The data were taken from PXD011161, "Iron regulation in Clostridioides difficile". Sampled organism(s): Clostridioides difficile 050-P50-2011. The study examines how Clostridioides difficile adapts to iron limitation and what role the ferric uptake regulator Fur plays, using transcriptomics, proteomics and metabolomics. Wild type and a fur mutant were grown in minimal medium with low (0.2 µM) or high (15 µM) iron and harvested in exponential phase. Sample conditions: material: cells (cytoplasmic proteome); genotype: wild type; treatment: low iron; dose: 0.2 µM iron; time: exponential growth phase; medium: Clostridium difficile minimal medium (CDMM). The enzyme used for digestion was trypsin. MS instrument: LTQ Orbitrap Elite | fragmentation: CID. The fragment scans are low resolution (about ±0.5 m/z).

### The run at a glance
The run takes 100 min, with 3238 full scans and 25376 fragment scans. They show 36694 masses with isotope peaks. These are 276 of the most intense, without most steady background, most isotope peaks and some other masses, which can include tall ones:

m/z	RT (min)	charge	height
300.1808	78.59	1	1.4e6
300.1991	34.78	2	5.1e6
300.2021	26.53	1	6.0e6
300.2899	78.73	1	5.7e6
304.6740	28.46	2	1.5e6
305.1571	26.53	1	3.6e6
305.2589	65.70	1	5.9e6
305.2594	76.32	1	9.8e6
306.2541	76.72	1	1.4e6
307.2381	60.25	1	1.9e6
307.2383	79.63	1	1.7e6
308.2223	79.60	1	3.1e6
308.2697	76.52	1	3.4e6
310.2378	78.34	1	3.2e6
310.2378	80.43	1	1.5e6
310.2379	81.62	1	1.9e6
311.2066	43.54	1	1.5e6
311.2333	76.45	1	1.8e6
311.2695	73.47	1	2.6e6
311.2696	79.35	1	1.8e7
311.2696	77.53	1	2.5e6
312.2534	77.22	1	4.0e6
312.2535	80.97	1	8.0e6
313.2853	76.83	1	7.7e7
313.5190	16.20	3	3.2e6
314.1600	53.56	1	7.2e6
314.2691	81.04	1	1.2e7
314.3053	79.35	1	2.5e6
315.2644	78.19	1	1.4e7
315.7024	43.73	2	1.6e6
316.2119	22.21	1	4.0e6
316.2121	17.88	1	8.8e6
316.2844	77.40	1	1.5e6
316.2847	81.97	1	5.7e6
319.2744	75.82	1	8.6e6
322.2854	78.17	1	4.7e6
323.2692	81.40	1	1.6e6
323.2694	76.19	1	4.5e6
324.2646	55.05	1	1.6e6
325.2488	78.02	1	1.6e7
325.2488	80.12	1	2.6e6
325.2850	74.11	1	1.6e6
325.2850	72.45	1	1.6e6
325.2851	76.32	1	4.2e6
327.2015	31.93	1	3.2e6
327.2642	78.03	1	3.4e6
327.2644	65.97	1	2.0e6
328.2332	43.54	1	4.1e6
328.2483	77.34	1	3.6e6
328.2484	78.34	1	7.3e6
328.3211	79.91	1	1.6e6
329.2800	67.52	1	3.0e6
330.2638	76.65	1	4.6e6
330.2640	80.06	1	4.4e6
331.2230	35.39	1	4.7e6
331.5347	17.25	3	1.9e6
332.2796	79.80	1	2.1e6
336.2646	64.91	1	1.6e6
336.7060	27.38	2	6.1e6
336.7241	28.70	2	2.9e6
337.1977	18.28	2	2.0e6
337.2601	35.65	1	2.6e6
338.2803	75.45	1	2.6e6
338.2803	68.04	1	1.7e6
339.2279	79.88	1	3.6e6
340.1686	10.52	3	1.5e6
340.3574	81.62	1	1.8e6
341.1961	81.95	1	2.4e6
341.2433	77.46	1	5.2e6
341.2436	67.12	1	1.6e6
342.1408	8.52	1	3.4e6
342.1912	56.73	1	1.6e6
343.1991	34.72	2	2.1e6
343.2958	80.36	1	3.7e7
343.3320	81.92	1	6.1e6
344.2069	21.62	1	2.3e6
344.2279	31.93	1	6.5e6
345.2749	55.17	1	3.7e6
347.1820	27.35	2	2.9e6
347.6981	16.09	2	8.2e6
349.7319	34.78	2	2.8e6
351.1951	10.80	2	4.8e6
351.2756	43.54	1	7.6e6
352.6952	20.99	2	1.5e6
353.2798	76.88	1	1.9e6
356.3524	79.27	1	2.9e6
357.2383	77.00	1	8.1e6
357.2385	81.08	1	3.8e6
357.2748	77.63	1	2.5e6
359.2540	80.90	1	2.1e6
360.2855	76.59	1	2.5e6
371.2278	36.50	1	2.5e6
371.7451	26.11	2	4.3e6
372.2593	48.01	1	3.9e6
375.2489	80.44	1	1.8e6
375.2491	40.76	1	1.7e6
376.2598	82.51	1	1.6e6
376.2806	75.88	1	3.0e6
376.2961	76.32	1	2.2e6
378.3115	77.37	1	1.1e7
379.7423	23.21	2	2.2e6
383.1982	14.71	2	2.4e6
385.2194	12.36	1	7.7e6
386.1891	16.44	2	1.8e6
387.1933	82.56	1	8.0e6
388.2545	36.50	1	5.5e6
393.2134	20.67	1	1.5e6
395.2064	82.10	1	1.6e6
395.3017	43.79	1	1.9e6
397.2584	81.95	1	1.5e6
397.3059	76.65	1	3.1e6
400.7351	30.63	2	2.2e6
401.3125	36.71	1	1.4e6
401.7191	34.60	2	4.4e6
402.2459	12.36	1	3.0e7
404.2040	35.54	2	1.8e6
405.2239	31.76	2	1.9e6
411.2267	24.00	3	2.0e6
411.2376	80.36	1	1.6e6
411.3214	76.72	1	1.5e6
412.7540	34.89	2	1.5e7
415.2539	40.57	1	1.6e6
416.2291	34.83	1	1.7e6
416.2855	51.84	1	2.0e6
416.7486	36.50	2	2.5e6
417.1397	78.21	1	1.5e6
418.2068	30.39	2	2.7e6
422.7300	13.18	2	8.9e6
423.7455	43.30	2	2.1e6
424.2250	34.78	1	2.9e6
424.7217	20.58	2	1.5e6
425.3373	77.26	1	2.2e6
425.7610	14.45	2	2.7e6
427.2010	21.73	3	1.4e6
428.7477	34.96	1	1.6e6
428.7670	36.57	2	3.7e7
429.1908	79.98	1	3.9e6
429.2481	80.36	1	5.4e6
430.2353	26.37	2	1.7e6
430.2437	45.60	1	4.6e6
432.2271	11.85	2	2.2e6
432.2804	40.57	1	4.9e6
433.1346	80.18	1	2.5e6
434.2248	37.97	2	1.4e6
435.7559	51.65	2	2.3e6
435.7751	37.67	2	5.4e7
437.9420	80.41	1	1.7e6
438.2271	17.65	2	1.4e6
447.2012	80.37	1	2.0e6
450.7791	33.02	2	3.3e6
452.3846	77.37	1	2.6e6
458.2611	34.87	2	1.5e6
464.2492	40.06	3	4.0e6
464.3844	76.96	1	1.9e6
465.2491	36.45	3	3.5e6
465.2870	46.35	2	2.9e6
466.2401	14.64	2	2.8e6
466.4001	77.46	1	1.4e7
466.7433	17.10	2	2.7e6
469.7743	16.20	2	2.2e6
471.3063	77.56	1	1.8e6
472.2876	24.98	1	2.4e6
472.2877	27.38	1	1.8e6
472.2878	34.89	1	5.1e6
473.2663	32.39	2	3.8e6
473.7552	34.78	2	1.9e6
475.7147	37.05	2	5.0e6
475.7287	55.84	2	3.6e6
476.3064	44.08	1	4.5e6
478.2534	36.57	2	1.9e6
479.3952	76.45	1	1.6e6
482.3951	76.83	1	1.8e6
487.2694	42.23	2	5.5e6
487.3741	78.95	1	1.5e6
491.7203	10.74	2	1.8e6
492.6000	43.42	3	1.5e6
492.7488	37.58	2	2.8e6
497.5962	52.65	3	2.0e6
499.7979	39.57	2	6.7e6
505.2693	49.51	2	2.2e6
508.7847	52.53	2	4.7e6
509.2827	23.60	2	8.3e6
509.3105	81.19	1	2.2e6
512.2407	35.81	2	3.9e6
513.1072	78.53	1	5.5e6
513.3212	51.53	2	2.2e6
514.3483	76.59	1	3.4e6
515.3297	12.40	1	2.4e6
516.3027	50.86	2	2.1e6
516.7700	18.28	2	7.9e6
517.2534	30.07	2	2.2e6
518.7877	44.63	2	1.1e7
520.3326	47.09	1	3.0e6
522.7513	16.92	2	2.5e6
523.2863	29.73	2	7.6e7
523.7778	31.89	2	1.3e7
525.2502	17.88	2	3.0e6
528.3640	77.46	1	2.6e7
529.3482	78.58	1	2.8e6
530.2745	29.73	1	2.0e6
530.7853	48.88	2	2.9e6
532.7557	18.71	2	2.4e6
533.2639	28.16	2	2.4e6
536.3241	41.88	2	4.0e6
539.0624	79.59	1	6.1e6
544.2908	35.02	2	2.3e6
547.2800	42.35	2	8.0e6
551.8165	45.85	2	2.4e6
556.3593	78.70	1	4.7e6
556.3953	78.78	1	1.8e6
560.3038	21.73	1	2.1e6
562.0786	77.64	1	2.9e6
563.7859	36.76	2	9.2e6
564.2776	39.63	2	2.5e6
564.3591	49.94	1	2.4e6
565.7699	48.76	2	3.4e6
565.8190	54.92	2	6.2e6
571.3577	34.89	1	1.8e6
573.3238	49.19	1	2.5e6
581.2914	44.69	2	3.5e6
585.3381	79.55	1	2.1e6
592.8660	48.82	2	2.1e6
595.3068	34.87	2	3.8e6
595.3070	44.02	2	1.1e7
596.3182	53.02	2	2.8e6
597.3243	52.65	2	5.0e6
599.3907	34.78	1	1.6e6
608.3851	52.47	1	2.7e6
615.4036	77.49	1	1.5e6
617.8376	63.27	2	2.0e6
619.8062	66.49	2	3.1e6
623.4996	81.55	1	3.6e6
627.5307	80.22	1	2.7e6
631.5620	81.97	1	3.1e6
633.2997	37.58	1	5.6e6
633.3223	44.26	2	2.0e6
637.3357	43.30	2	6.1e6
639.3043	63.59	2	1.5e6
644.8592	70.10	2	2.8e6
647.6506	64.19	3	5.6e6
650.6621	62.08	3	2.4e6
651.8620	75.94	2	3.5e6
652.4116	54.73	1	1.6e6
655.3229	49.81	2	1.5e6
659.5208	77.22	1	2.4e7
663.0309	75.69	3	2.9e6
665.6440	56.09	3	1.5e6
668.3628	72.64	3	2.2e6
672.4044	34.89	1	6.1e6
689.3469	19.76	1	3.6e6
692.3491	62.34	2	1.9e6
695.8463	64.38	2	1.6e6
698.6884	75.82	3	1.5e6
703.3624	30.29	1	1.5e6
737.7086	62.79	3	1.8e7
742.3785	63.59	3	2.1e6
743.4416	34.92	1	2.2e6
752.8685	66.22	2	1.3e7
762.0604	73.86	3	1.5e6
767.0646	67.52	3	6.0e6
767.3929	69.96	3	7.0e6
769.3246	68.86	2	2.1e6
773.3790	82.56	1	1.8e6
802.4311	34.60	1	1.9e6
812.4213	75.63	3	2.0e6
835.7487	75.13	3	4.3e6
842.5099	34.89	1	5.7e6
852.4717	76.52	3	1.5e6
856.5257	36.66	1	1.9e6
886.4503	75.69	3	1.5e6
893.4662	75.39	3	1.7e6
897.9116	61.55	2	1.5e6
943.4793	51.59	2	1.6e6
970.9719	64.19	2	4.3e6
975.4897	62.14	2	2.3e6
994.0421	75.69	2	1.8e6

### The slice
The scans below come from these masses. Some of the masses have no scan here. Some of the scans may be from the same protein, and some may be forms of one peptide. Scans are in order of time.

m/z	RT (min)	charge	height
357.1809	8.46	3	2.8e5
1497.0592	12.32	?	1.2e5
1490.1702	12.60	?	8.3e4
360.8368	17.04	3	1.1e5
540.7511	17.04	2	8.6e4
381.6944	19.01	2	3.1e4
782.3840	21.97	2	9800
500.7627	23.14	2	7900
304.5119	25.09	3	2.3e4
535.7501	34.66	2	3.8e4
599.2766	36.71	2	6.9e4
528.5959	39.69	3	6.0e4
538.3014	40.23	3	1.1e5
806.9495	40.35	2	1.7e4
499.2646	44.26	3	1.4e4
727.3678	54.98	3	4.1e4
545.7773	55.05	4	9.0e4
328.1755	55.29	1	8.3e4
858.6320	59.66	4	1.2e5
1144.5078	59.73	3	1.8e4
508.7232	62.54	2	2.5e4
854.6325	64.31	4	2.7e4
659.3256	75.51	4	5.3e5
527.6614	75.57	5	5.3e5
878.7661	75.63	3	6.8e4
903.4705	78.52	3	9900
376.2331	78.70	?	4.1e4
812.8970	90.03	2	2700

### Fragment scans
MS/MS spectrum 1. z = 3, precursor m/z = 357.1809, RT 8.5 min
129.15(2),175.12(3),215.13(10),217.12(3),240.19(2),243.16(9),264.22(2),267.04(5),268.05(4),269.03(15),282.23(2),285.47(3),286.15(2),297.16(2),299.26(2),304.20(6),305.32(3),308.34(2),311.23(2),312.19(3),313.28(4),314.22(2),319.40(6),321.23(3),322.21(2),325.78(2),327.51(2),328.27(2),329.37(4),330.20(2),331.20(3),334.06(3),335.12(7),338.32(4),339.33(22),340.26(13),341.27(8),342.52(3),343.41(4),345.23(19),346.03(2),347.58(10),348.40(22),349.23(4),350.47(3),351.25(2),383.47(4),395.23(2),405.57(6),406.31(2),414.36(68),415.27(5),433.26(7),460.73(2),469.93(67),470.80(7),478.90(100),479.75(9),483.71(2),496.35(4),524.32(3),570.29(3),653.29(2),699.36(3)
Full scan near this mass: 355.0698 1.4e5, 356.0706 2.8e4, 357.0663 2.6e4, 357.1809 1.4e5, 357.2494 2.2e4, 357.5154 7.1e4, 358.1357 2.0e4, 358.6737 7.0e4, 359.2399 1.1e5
Assignment: IEKEHEER
Probability: 99%
From: Rubrerythrin (rbr, Q18A24)
Peaks accounted for: 175.12 (y1); 215.13 (a2); 243.16 (b2); 304.20 (y2); 414.36 (y6^2); 433.26 (y3); 469.93 (y7-H2O^2); 478.90 (y7^2); 570.29 (y4); 699.36 (y5)

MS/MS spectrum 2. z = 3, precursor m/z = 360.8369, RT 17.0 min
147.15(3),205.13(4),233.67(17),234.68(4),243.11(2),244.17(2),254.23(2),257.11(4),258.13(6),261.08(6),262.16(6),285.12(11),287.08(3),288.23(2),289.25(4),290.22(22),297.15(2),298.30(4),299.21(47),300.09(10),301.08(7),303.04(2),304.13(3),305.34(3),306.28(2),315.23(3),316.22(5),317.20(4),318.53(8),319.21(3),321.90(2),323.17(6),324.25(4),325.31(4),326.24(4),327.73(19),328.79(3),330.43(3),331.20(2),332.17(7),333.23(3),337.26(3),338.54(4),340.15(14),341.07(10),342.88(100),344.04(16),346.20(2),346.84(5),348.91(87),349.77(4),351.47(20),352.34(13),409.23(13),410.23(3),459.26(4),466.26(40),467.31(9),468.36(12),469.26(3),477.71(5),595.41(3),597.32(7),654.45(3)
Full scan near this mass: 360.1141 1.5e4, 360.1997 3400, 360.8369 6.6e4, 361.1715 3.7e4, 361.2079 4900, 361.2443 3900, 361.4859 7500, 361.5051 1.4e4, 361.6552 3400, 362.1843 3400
Assignment: EAREEGFDK
Probability: 98%
From: Rubrerythrin (rbr, Q18A24)
Peaks accounted for: 147.15 (y1); 233.67 (y4^2); 262.16 (y2); 299.21 (b5-H2O^2); 327.73 (b6-H2O^2); 340.15 (b3-NH3); 409.23 (y3); 466.26 (y4); 467.31 (y4 isotope); 595.41 (y5)

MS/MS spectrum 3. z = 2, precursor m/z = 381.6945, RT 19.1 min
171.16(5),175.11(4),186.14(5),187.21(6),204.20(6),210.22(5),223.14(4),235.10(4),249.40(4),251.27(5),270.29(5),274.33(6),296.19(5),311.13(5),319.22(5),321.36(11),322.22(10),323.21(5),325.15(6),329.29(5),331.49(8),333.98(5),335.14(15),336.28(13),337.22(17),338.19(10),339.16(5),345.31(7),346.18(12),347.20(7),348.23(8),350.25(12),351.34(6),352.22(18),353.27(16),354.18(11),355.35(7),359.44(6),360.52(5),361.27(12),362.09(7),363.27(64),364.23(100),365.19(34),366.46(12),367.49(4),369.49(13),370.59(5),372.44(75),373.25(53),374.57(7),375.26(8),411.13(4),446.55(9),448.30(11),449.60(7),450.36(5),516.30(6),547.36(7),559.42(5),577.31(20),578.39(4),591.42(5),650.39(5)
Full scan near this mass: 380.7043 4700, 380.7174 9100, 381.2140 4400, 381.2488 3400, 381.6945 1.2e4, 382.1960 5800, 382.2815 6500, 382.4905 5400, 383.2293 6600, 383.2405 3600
Assignment: ANEIMGK
Probability: 95%
From: Uncharacterized protein (BN1095_340104, A0A031WFX4)
Peaks accounted for: 204.20 (y2); 335.14 (y3); 346.18 (y6^2); 372.44 (parent-H2O^2); 448.30 (y4); 577.31 (y5); 578.39 (y5 isotope)

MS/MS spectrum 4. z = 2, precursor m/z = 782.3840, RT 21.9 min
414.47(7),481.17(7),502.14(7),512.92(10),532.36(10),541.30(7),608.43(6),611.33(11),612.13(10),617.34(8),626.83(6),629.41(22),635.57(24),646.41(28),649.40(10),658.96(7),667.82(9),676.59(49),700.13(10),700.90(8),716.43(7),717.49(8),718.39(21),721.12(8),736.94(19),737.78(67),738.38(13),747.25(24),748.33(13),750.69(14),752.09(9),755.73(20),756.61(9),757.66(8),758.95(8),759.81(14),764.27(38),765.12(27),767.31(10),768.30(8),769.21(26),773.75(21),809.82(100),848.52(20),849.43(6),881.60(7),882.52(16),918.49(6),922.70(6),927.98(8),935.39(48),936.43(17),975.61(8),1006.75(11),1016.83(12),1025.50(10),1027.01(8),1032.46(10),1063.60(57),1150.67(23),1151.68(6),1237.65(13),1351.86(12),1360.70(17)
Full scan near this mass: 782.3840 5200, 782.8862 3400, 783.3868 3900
Assignment: VINSSGASTTGGNN(+0.98)VGK
Probability: 55%
Next best: VINSSGASTTGGN(+0.98)NVGK (40%)
From: PTS system fructose-like transporter subunit IIC (fryC, A0AAX3GXL6)
Peaks accounted for, assuming the first: 414.47 (b4); 532.36 (y5); 541.30 (b6-NH3); 611.33 (b7-H2O); 629.41 (b7); 646.41 (y7); 676.59 (y15^2); 716.43 (b8); 773.75 (parent-H2O^2); 848.52 (y9); 849.43 (y9 isotope); 935.39 (y10); 936.43 (y10 isotope); 975.61 (b11); 1032.46 (b12); 1063.60 (y12); 1150.67 (y13); 1151.68 (y13 isotope); 1237.65 (y14); 1360.70 (b15)

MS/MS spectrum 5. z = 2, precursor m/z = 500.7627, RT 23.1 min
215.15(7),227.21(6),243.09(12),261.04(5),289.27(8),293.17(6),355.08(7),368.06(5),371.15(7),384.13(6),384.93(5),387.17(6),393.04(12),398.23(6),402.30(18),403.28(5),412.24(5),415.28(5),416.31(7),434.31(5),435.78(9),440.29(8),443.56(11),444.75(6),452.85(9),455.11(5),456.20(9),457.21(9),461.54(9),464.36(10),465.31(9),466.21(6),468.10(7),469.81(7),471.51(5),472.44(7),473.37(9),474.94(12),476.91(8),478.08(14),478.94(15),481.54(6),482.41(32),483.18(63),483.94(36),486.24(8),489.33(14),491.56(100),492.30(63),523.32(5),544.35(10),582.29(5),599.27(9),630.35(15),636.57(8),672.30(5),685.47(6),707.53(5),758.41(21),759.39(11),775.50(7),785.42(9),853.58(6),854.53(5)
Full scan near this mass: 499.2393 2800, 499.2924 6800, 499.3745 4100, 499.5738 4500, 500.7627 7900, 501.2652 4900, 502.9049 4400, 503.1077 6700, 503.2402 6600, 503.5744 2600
Assignment: NGAQEVINR
Probability: 99%
From: Redox-sensing transcriptional repressor Rex (rex, Q18CR5)
Peaks accounted for: 215.15 (a3); 243.09 (b3); 289.27 (y2); 371.15 (b4); 402.30 (y3); 403.28 (y3 isotope); 415.28 (y7^2); 483.18 (b5-NH3); 491.56 (parent-H2O^2); 582.29 (b6-NH3); 599.27 (b6); 630.35 (y5); 758.41 (y6); 759.39 (y6 isotope)

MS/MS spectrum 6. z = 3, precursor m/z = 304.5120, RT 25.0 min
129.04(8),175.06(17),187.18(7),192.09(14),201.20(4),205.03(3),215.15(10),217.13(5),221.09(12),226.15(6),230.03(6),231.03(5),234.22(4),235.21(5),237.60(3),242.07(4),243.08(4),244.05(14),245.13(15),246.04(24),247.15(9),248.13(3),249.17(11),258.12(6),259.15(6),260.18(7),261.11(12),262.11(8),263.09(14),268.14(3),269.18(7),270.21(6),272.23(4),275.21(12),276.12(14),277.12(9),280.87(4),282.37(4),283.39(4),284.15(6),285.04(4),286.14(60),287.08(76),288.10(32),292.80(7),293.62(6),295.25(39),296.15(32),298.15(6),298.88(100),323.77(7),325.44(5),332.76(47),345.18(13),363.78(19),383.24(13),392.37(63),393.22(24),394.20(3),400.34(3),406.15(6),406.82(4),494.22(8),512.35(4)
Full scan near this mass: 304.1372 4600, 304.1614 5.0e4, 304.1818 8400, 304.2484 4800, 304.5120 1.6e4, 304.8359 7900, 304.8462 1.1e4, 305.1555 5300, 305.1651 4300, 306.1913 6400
Assignment: KGPFVHAR
Probability: 99%
From: Small ribosomal subunit protein uS19 (rpsS, Q18CG2)
Peaks accounted for: 175.06 (y1); 192.09 (y3^2); 246.04 (y2); 298.88 (parent-H2O^3); 363.78 (y6^2); 383.24 (y3); 392.37 (y7^2)

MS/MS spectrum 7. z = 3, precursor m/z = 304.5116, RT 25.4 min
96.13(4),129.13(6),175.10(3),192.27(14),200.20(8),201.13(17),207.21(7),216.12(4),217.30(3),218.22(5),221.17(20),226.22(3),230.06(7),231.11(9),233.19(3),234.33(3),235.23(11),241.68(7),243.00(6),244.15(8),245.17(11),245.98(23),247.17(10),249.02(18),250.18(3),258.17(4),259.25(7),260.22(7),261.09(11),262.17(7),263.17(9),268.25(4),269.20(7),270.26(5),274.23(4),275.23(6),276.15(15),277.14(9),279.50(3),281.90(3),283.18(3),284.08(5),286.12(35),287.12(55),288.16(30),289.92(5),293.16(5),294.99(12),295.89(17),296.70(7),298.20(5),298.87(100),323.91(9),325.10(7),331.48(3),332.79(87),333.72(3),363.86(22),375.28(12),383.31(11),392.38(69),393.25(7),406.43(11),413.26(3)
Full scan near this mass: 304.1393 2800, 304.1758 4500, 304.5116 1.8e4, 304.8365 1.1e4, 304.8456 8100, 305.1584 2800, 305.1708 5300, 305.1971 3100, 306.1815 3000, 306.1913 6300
Same precursor as scan 6 and at about the same time. Shared peaks include scan 6's y1, y2, y3, y3^2, y6^2 and y7^2.
Assignment: KGPFVHAR
Probability: 99%
From: Small ribosomal subunit protein uS19 (rpsS, Q18CG2)
Peaks accounted for: 175.10 (y1); 192.27 (y3^2); 245.98 (y2); 283.18 (b3); 298.87 (parent-H2O^3); 363.86 (y6^2); 383.31 (y3); 392.38 (y7^2)

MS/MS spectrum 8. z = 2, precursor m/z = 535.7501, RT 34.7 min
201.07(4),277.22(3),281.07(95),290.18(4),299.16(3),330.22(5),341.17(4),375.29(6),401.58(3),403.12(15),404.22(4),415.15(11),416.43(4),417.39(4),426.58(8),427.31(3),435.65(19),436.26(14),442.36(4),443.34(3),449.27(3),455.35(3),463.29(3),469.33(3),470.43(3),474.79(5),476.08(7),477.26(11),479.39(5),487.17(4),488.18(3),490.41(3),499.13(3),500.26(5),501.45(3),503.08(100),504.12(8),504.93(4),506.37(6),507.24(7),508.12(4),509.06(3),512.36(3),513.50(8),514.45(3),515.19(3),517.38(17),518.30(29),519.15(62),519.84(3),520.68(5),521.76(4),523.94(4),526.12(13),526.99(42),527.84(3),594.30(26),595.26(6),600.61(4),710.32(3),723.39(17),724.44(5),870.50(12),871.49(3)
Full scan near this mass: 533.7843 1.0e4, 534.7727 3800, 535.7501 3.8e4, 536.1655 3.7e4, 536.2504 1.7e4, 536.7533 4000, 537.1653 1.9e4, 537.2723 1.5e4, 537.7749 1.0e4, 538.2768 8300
Assignment: LSFESAM(+15.99)NR
Probability: 99%
From: Aspartate carbamoyltransferase catalytic subunit (pyrB, Q18CS8)
Peaks accounted for: 201.07 (b2); 330.22 (b3-H2O); 435.65 (y7^2); 436.26 (y3); 477.26 (b4); 507.24 (y4); 526.99 (parent-H2O^2); 594.30 (y5); 595.26 (y5 isotope); 723.39 (y6); 724.44 (y6 isotope); 870.50 (y7); 871.49 (y7 isotope)

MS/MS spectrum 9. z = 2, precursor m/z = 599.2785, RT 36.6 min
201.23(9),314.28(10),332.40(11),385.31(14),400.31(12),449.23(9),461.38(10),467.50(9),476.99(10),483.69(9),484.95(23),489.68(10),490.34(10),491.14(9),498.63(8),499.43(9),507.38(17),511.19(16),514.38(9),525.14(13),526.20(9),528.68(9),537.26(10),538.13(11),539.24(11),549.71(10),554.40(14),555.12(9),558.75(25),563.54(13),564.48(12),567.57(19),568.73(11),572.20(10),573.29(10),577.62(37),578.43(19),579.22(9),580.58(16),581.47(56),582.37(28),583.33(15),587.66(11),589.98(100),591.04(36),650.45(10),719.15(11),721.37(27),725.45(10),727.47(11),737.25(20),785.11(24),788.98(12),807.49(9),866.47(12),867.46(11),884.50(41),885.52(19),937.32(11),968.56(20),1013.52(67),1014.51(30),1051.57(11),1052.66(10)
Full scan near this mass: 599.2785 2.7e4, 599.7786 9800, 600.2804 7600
Assignment: AIEYMEEANK
Probability: 99%
From: DUF8180 domain-containing protein (SAMEA1710456_02106, A0AAX3H0Z5)
Peaks accounted for: 314.28 (b3 or y3-H2O); 332.40 (y3); 449.23 (a4); 461.38 (y4); 507.38 (y8^2); 721.37 (y6); 737.25 (b6); 866.47 (b7); 884.50 (y7); 885.52 (y7 isotope); 937.32 (b8); 1013.52 (y8); 1014.51 (y8 isotope); 1051.57 (b9)

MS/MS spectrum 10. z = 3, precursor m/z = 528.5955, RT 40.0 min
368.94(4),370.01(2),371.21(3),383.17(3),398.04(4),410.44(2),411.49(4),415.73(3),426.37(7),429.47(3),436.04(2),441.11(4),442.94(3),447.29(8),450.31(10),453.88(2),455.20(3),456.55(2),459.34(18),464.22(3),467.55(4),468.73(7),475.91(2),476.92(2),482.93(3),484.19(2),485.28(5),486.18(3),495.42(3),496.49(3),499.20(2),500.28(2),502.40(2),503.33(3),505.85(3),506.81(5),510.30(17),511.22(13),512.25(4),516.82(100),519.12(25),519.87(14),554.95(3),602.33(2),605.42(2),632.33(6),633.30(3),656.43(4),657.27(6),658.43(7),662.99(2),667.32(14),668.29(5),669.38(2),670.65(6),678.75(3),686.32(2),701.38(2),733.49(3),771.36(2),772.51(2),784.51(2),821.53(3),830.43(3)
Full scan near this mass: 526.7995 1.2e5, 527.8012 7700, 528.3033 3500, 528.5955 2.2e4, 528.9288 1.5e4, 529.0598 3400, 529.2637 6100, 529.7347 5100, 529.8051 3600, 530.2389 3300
Assignment: LLHDGMPSTEENLK
Probability: 98%
From: Rubrerythrin (rbr, Q18A24)
Peaks accounted for: 450.31 (y8-H2O^2); 459.34 (y8^2); 503.33 (y4); 632.33 (y5); 633.30 (y5 isotope); 667.32 (b6); 668.29 (b6 isotope)

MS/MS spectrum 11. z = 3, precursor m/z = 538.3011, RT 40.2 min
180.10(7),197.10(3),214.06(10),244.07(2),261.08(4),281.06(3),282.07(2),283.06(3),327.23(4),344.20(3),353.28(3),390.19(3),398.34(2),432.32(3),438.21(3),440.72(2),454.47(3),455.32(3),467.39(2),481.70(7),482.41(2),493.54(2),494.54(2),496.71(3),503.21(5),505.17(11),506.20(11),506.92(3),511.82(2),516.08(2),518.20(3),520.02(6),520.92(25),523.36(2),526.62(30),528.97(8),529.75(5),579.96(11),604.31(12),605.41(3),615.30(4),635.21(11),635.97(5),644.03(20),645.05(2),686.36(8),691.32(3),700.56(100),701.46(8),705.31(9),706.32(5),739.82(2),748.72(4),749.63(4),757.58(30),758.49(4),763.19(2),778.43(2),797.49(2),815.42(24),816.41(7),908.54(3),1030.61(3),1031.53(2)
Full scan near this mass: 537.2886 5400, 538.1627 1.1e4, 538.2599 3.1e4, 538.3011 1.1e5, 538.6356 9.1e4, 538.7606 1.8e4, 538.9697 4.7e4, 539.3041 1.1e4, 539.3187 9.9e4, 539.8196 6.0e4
Assignment: VNLQKPDITTEQVK
Probability: 99%
From: Vancomycin resistance protein, vanW family (SAMEA1402399_00604, A0AB74Q7I8)
Peaks accounted for: 197.10 (b2-NH3); 214.06 (b2); 327.23 (b3); 438.21 (b4-NH3); 503.21 (y4); 505.17 (b9^2); 579.96 (y10^2); 604.31 (y5); 605.41 (y5 isotope); 635.21 (y11-H2O^2 or y11-NH3^2); 644.03 (y11^2); 700.56 (y12^2); 705.31 (y6); 706.32 (y6 isotope); 757.58 (y13^2); 908.54 (b8); 1030.61 (y9); 1031.53 (y9 isotope)

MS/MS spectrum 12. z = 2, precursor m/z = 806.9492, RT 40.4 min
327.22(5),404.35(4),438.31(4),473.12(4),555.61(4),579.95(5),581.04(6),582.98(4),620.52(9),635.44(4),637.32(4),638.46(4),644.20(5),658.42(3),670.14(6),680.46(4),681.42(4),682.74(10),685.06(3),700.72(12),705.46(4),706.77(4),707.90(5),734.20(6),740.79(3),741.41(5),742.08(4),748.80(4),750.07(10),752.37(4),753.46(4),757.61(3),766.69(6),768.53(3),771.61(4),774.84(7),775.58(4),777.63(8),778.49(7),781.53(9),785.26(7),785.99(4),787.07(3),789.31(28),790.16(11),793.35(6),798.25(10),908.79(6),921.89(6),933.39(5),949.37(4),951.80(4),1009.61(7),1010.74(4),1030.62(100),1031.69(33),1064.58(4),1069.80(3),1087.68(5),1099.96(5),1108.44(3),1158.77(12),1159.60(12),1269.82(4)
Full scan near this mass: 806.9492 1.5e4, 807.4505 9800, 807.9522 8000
The same neutral mass as scan 11, in a different charge state and at about the same time. The peaks in common include scan 11's b3, b8, y6, y9 and y12^2.
Assignment: VNLQKPDITTEQVK
Probability: 99%
From: Vancomycin resistance protein, vanW family (SAMEA1402399_00604, A0AB74Q7I8)
Peaks accounted for: 327.22 (b3); 438.31 (b4-NH3); 620.52 (b11^2); 680.46 (b6); 700.72 (y12^2); 705.46 (y6); 777.63 (b7-H2O); 798.25 (parent-H2O^2); 908.79 (b8); 1009.61 (b9); 1010.74 (b9 isotope); 1030.62 (y9); 1031.69 (y9 isotope); 1158.77 (y10); 1269.82 (y11-NH3)

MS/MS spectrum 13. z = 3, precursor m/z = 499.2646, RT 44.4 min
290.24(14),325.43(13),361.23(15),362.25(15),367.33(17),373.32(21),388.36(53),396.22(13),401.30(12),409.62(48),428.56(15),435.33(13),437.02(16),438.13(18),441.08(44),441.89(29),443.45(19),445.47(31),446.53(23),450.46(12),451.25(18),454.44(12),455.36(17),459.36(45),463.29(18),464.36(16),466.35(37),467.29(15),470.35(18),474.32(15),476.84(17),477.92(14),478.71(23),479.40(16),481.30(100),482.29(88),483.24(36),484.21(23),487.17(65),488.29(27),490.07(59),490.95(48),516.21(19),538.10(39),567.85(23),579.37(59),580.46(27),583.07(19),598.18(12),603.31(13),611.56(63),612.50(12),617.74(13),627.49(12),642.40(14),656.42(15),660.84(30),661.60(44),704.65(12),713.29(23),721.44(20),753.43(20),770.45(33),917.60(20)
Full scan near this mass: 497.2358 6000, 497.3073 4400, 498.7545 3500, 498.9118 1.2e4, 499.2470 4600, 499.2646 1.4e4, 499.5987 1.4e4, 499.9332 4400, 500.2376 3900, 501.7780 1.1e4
Assignment: AN(+0.98)GYKDAPVIVYGK
Probability: 85%
From: Vancomycin resistance protein, vanW family (SAMEA1402399_00604, A0AB74Q7I8)
Peaks accounted for: 361.23 (b7^2); 367.33 (y3); 388.36 (y7^2); 409.62 (b8^2); 459.36 (b9^2); 466.35 (y4); 467.29 (y4 isotope); 481.30 (y9^2); 579.37 (y5); 580.46 (y5 isotope); 721.44 (b7)

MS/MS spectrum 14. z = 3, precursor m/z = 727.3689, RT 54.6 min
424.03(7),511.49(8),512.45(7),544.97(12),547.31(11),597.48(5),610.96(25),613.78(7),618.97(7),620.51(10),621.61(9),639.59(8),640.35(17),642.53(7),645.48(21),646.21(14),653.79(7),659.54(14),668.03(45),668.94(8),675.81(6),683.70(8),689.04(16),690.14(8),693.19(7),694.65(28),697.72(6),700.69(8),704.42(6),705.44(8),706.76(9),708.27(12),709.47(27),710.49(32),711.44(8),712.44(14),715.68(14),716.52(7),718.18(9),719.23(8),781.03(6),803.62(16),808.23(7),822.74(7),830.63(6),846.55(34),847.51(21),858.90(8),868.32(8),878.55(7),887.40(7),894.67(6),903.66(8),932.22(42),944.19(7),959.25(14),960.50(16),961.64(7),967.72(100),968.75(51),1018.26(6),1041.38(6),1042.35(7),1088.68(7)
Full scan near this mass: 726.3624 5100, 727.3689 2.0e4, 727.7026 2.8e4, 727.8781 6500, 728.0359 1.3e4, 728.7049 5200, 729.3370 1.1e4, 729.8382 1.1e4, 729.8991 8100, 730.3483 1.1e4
Assignment: VFAGAEHTHAAQNPEVLNFK
Probability: 99%
From: Large ribosomal subunit protein uL13 (rplM, Q18CJ1)
Peaks accounted for: 511.49 (b10^2); 544.97 (y9^2); 610.96 (b12^2); 620.51 (y5); 668.03 (b13^2); 712.44 (b7); 781.03 (b15^2); 803.62 (y14^2); 830.63 (b16^2); 846.55 (y7); 847.51 (y7 isotope); 903.66 (y16^2); 932.22 (y17^2); 944.19 (b18^2); 960.50 (y8); 961.64 (y8 isotope); 967.72 (y18^2); 1041.38 (y19^2); 1088.68 (y9)

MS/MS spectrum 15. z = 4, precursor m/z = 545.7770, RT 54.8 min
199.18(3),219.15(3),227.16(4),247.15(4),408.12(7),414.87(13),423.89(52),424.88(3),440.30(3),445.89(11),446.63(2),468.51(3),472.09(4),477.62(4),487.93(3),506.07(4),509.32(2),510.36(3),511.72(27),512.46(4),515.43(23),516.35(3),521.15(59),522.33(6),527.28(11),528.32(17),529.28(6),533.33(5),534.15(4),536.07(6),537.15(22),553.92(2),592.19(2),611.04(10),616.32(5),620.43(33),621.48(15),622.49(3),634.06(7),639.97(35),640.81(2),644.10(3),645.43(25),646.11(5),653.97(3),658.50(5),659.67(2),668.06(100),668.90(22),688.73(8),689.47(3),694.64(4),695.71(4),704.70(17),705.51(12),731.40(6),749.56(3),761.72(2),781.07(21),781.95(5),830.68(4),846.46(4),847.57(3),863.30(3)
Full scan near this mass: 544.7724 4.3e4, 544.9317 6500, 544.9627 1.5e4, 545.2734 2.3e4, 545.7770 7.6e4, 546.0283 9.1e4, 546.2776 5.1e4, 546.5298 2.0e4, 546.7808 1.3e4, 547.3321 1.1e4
The same neutral mass as scan 14, in a different charge state and at about the same time. Shared peaks include that scan's b10^2, b12^2, b13^2, b15^2, y5 and y7.
Assignment: VFAGAEHTHAAQNPEVLNFK
Probability: 99%
From: Large ribosomal subunit protein uL13 (rplM, Q18CJ1)
Peaks accounted for: 247.15 (b2); 408.12 (y3); 423.89 (y7^2); 445.89 (b5 or b13^3); 511.72 (b10^2); 521.15 (y4); 522.33 (y4 isotope); 611.04 (b12^2); 620.43 (y5); 621.48 (y5 isotope); 645.43 (y18^3); 668.06 (b13^2); 781.07 (b15^2); 846.46 (y7)

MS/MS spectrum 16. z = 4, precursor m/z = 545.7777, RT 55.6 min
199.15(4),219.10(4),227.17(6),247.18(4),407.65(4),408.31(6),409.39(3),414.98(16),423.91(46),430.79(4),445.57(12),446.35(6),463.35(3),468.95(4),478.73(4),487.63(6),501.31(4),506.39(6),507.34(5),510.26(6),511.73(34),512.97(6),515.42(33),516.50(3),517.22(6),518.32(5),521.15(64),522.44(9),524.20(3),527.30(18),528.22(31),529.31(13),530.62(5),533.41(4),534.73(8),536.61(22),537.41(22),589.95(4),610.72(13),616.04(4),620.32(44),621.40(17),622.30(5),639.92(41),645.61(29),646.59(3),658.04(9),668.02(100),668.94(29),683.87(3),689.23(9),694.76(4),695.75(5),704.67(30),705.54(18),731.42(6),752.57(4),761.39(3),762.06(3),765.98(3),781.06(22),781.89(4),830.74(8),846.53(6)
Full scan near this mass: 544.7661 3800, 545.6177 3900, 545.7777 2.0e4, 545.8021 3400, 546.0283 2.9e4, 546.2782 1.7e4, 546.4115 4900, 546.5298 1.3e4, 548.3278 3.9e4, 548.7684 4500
The same precursor as scan 15. Recurring here: scan 15's b12^2, b13^2, b15^2, y3, y5, y7, y7^2 and y18^3.
Assignment: VFAGAEHTHAAQNPEVLNFK
Probability: 99%
From: Large ribosomal subunit protein uL13 (rplM, Q18CJ1)
Peaks accounted for: 219.10 (a2); 247.18 (b2); 408.31 (y3); 423.91 (y7^2); 445.57 (b13^3); 511.73 (b10^2); 521.15 (y4 or b15^3); 610.72 (b12^2); 620.32 (y5); 621.40 (y5 isotope); 645.61 (y18^3); 668.02 (b13^2); 731.42 (y6-H2O); 781.06 (b15^2); 830.74 (b16^2); 846.53 (y7)

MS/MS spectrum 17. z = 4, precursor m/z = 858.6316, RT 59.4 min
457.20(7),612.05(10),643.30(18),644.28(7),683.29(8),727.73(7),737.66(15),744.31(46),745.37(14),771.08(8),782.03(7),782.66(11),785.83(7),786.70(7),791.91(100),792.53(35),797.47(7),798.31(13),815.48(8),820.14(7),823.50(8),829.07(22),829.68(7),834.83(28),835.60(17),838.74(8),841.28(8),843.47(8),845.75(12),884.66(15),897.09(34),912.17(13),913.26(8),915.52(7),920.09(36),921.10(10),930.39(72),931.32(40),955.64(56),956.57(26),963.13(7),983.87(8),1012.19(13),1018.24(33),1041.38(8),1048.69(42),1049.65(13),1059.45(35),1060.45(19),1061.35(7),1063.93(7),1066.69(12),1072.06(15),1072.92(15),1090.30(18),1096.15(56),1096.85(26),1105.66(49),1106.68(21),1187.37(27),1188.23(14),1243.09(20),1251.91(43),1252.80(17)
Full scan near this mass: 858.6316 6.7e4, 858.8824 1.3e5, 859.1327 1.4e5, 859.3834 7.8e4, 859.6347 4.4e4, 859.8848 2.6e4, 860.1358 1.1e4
Assignment: LLHDGM(+15.99)PSTEENLKDAAAGENYEWTDM(+15.99)YAK
Probability: 98%
From: Rubrerythrin (rbr, Q18A24)
Peaks accounted for: 612.05 (y9^2); 643.30 (y5); 644.28 (y5 isotope); 683.29 (b6); 737.66 (b21^3); 744.31 (y6); 745.37 (y6 isotope); 797.47 (y13^2); 834.83 (b23^3); 884.66 (b16^2); 897.09 (b24^3); 920.09 (b17^2); 930.39 (y7); 931.32 (y7 isotope); 955.64 (b18^2); 983.87 (b19^2); 1041.38 (y8-H2O); 1048.69 (b20^2); 1059.45 (y8); 1060.45 (y8 isotope); 1096.15 (b29^3); 1105.66 (b21^2); 1187.37 (b22^2); 1251.91 (b23^2)

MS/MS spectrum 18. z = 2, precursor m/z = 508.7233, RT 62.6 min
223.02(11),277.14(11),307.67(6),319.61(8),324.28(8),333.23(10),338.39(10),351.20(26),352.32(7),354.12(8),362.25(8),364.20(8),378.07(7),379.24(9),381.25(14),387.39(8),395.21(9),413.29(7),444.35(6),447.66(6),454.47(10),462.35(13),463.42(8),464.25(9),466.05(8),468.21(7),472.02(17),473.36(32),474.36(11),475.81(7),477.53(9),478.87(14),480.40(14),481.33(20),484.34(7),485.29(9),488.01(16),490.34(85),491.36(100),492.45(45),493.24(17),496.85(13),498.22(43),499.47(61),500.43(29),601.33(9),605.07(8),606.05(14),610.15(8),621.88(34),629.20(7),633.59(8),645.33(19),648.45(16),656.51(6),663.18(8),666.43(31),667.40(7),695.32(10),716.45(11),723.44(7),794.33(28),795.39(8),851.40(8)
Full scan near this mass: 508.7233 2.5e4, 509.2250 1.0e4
Assignment: EIEFFQGM(+15.99)
Probability: 99%
From: Large ribosomal subunit protein uL23 (rplW, Q18CF8)
Peaks accounted for: 223.02 (y2); 333.23 (y3-H2O); 351.20 (y3); 352.32 (y3 isotope); 354.12 (b3-H2O); 498.22 (y4); 499.47 (parent-H2O^2); 645.33 (y5); 666.43 (b5); 667.40 (b5 isotope); 794.33 (b6); 795.39 (b6 isotope); 851.40 (b7)

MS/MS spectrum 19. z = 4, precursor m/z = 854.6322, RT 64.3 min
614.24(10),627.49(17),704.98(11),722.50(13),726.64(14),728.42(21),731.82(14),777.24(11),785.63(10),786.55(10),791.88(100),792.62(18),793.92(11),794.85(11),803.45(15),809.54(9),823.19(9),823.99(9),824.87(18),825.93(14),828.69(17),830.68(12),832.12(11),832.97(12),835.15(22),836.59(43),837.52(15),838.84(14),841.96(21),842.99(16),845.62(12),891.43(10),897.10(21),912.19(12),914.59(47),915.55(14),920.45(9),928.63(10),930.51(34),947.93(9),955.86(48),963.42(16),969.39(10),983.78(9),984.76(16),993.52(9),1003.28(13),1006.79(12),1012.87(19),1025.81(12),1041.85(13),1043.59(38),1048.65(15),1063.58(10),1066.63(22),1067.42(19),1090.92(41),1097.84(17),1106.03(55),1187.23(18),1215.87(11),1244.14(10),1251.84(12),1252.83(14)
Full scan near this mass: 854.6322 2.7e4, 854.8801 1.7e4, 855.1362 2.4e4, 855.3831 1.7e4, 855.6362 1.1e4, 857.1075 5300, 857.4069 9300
Relative to scan 17, this peptide measures about 16.00 Da lighter. The peaks in common include scan 17's b18^2, b20^2, b22^2 and b23^2. Moved by the same mass, divided by the ion's charge: that scan's b29^3 to 1090.92, y5 to 627.49, y6 to 728.42, y7 to 914.59, y8 to 1043.59.
Assignment: LLHDGM(+15.99)PSTEENLKDAAAGENYEWTDMYAK
Probability: 98%
From: Rubrerythrin (rbr, Q18A24)
Peaks accounted for: 627.49 (y5); 728.42 (y6); 791.88 (b14^2 or b22^3); 914.59 (y7); 915.55 (y7 isotope); 955.86 (b18^2); 1043.59 (y8); 1048.65 (b20^2); 1090.92 (b29^3); 1187.23 (b22^2); 1251.84 (b23^2)

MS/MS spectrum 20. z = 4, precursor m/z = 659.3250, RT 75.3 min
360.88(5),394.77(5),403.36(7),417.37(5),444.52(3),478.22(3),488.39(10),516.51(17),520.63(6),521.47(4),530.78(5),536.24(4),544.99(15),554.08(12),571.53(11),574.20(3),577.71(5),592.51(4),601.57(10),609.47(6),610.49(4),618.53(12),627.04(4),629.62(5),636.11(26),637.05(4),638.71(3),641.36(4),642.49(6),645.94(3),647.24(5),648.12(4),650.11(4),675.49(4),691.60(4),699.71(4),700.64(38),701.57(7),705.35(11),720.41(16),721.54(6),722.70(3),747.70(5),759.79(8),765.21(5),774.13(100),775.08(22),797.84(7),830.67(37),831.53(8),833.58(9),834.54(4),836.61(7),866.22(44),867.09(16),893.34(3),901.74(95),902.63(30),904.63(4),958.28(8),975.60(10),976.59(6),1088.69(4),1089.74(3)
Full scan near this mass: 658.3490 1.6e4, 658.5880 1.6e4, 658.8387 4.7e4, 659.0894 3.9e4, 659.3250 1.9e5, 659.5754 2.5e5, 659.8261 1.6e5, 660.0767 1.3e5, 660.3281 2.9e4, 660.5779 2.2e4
Assignment: KEGYNQIAAIFEETANNEKEHAK
Probability: 99%
From: Rubrerythrin (rbr, Q18A24)
Peaks accounted for: 478.22 (b4); 488.39 (b9^2); 516.51 (y13^3); 544.99 (b10^2); 554.08 (y14^3); 571.53 (y10^2); 601.57 (y16^3); 618.53 (b11^2); 636.11 (y11^2); 700.64 (y12^2); 720.41 (b6); 721.54 (b6 isotope); 747.70 (b13^2); 774.13 (y13^2); 830.67 (y14^2); 833.58 (b7 or b15^2); 866.22 (y15^2); 901.74 (y16^2); 904.63 (b8); 958.28 (y17^2); 975.60 (b9); 976.59 (b9 isotope); 1088.69 (b10); 1089.74 (b10 isotope)

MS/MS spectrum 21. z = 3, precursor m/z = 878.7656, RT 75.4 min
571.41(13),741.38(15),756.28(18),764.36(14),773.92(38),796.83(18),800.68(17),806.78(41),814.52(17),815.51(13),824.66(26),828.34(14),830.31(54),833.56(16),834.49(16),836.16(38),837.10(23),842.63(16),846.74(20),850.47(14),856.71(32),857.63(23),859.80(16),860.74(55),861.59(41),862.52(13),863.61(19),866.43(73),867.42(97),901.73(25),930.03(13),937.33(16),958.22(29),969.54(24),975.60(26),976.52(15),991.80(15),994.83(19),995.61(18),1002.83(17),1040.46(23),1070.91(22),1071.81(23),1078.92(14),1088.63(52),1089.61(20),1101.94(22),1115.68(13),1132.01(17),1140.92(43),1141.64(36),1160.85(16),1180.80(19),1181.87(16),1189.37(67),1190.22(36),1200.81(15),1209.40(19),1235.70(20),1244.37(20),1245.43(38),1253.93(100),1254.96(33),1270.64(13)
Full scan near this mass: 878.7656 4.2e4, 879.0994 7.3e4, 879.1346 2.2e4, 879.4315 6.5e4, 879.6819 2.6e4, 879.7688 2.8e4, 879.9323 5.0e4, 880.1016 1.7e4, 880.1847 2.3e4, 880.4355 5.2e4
Same neutral mass as scan 20, at another charge and at about the same time. The peaks in common include scan 20's b9, b10, y13^2, y16^2 and y17^2.
Assignment: KEGYNQIAAIFEETANNEKEHAK
Probability: 99%
From: Rubrerythrin (rbr, Q18A24)
Peaks accounted for: 741.38 (y6); 773.92 (y13^2); 806.78 (b21^3); 830.31 (y14^2 or b22^3); 833.56 (b7 or b15^2); 836.16 (y22^3); 901.73 (y16^2); 958.22 (y17^2); 969.54 (y8); 975.60 (b9); 976.52 (b9 isotope); 1040.46 (y9); 1088.63 (b10); 1089.61 (b10 isotope); 1140.92 (b20^2); 1141.64 (y10); 1160.85 (y20^2); 1189.37 (y21^2); 1209.40 (b21^2); 1235.70 (b11); 1253.93 (y22^2); 1270.64 (y11)

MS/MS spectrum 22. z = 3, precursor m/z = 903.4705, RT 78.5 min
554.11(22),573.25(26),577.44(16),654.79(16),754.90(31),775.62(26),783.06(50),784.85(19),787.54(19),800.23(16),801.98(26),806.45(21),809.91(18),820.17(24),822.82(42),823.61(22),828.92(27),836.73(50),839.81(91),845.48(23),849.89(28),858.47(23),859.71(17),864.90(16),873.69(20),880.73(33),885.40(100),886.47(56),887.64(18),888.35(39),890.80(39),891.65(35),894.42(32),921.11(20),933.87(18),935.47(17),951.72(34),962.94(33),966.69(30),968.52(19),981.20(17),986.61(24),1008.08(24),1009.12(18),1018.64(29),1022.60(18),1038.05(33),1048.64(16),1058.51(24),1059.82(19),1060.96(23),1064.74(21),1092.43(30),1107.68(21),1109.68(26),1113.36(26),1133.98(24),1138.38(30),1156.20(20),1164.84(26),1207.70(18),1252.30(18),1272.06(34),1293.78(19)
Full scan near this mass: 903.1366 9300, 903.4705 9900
Assignment: no peptide assigned

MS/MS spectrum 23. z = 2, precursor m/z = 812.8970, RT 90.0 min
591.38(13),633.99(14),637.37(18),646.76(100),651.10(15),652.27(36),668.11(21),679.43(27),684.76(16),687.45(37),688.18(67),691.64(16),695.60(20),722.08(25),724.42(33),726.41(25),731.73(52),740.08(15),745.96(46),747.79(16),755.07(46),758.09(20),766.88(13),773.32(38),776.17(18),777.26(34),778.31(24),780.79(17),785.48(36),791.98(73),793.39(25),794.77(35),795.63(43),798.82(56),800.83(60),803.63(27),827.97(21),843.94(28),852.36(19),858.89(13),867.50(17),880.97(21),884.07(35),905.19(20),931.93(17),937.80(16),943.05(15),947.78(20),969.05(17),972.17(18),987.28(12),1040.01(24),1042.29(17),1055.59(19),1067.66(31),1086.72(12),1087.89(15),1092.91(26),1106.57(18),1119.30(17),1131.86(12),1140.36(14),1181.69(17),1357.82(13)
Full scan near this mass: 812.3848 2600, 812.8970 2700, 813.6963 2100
Assignment: none found

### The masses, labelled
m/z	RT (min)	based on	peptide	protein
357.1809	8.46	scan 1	IEKEHEER	rbr
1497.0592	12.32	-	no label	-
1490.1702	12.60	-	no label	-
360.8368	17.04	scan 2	EAREEGFDK	rbr
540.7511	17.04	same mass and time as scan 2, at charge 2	EAREEGFDK	rbr
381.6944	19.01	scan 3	ANEIMGK	Uncharacterized protein (A0A031WFX4)
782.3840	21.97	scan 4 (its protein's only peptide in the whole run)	VINSSGASTTGGNN(+0.98)VGK (site uncertain)	fryC (rests on one peptide)
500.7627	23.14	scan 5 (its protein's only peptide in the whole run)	NGAQEVINR	rex (rests on one peptide)
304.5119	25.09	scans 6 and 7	KGPFVHAR	rpsS
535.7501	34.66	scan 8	LSFESAM(+15.99)NR	pyrB
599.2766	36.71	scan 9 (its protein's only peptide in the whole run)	AIEYMEEANK	DUF8180 domain-containing protein (A0AAX3H0Z5) (rests on one peptide)
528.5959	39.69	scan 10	LLHDGMPSTEENLK	rbr
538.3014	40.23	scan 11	VNLQKPDITTEQVK	Vancomycin resistance protein, vanW family (A0AB74Q7I8)
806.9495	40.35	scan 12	VNLQKPDITTEQVK	Vancomycin resistance protein, vanW family (A0AB74Q7I8)
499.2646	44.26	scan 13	AN(+0.98)GYKDAPVIVYGK	Vancomycin resistance protein, vanW family (A0AB74Q7I8)
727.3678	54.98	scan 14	VFAGAEHTHAAQNPEVLNFK	rplM
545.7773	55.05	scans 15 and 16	VFAGAEHTHAAQNPEVLNFK	rplM
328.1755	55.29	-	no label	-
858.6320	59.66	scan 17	LLHDGM(+15.99)PSTEENLKDAAAGENYEWTDM(+15.99)YAK	rbr
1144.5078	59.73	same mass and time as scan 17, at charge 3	LLHDGM(+15.99)PSTEENLKDAAAGENYEWTDM(+15.99)YAK	rbr
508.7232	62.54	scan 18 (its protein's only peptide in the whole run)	EIEFFQGM(+15.99)	rplW (rests on one peptide)
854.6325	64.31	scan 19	LLHDGM(+15.99)PSTEENLKDAAAGENYEWTDMYAK	rbr
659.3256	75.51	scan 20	KEGYNQIAAIFEETANNEKEHAK	rbr
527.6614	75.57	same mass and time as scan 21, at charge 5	KEGYNQIAAIFEETANNEKEHAK	rbr
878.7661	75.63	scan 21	KEGYNQIAAIFEETANNEKEHAK	rbr
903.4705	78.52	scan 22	no label	-
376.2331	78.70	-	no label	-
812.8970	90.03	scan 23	no label	-

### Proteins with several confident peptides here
- Scans 1, 2, 10, 17, 19, 20 and 21: 5 peptides of Rubrerythrin (rbr, Q18A24). These scans cover residues 35-57, 62-91, 95-103 and 114-121 of its 178 residues.
- Scans 11, 12 and 13: 2 peptides of Vancomycin resistance protein, vanW family (SAMEA1402399_00604, A0AB74Q7I8). These scans cover residues 208-221 and 275-288 of its 419 residues.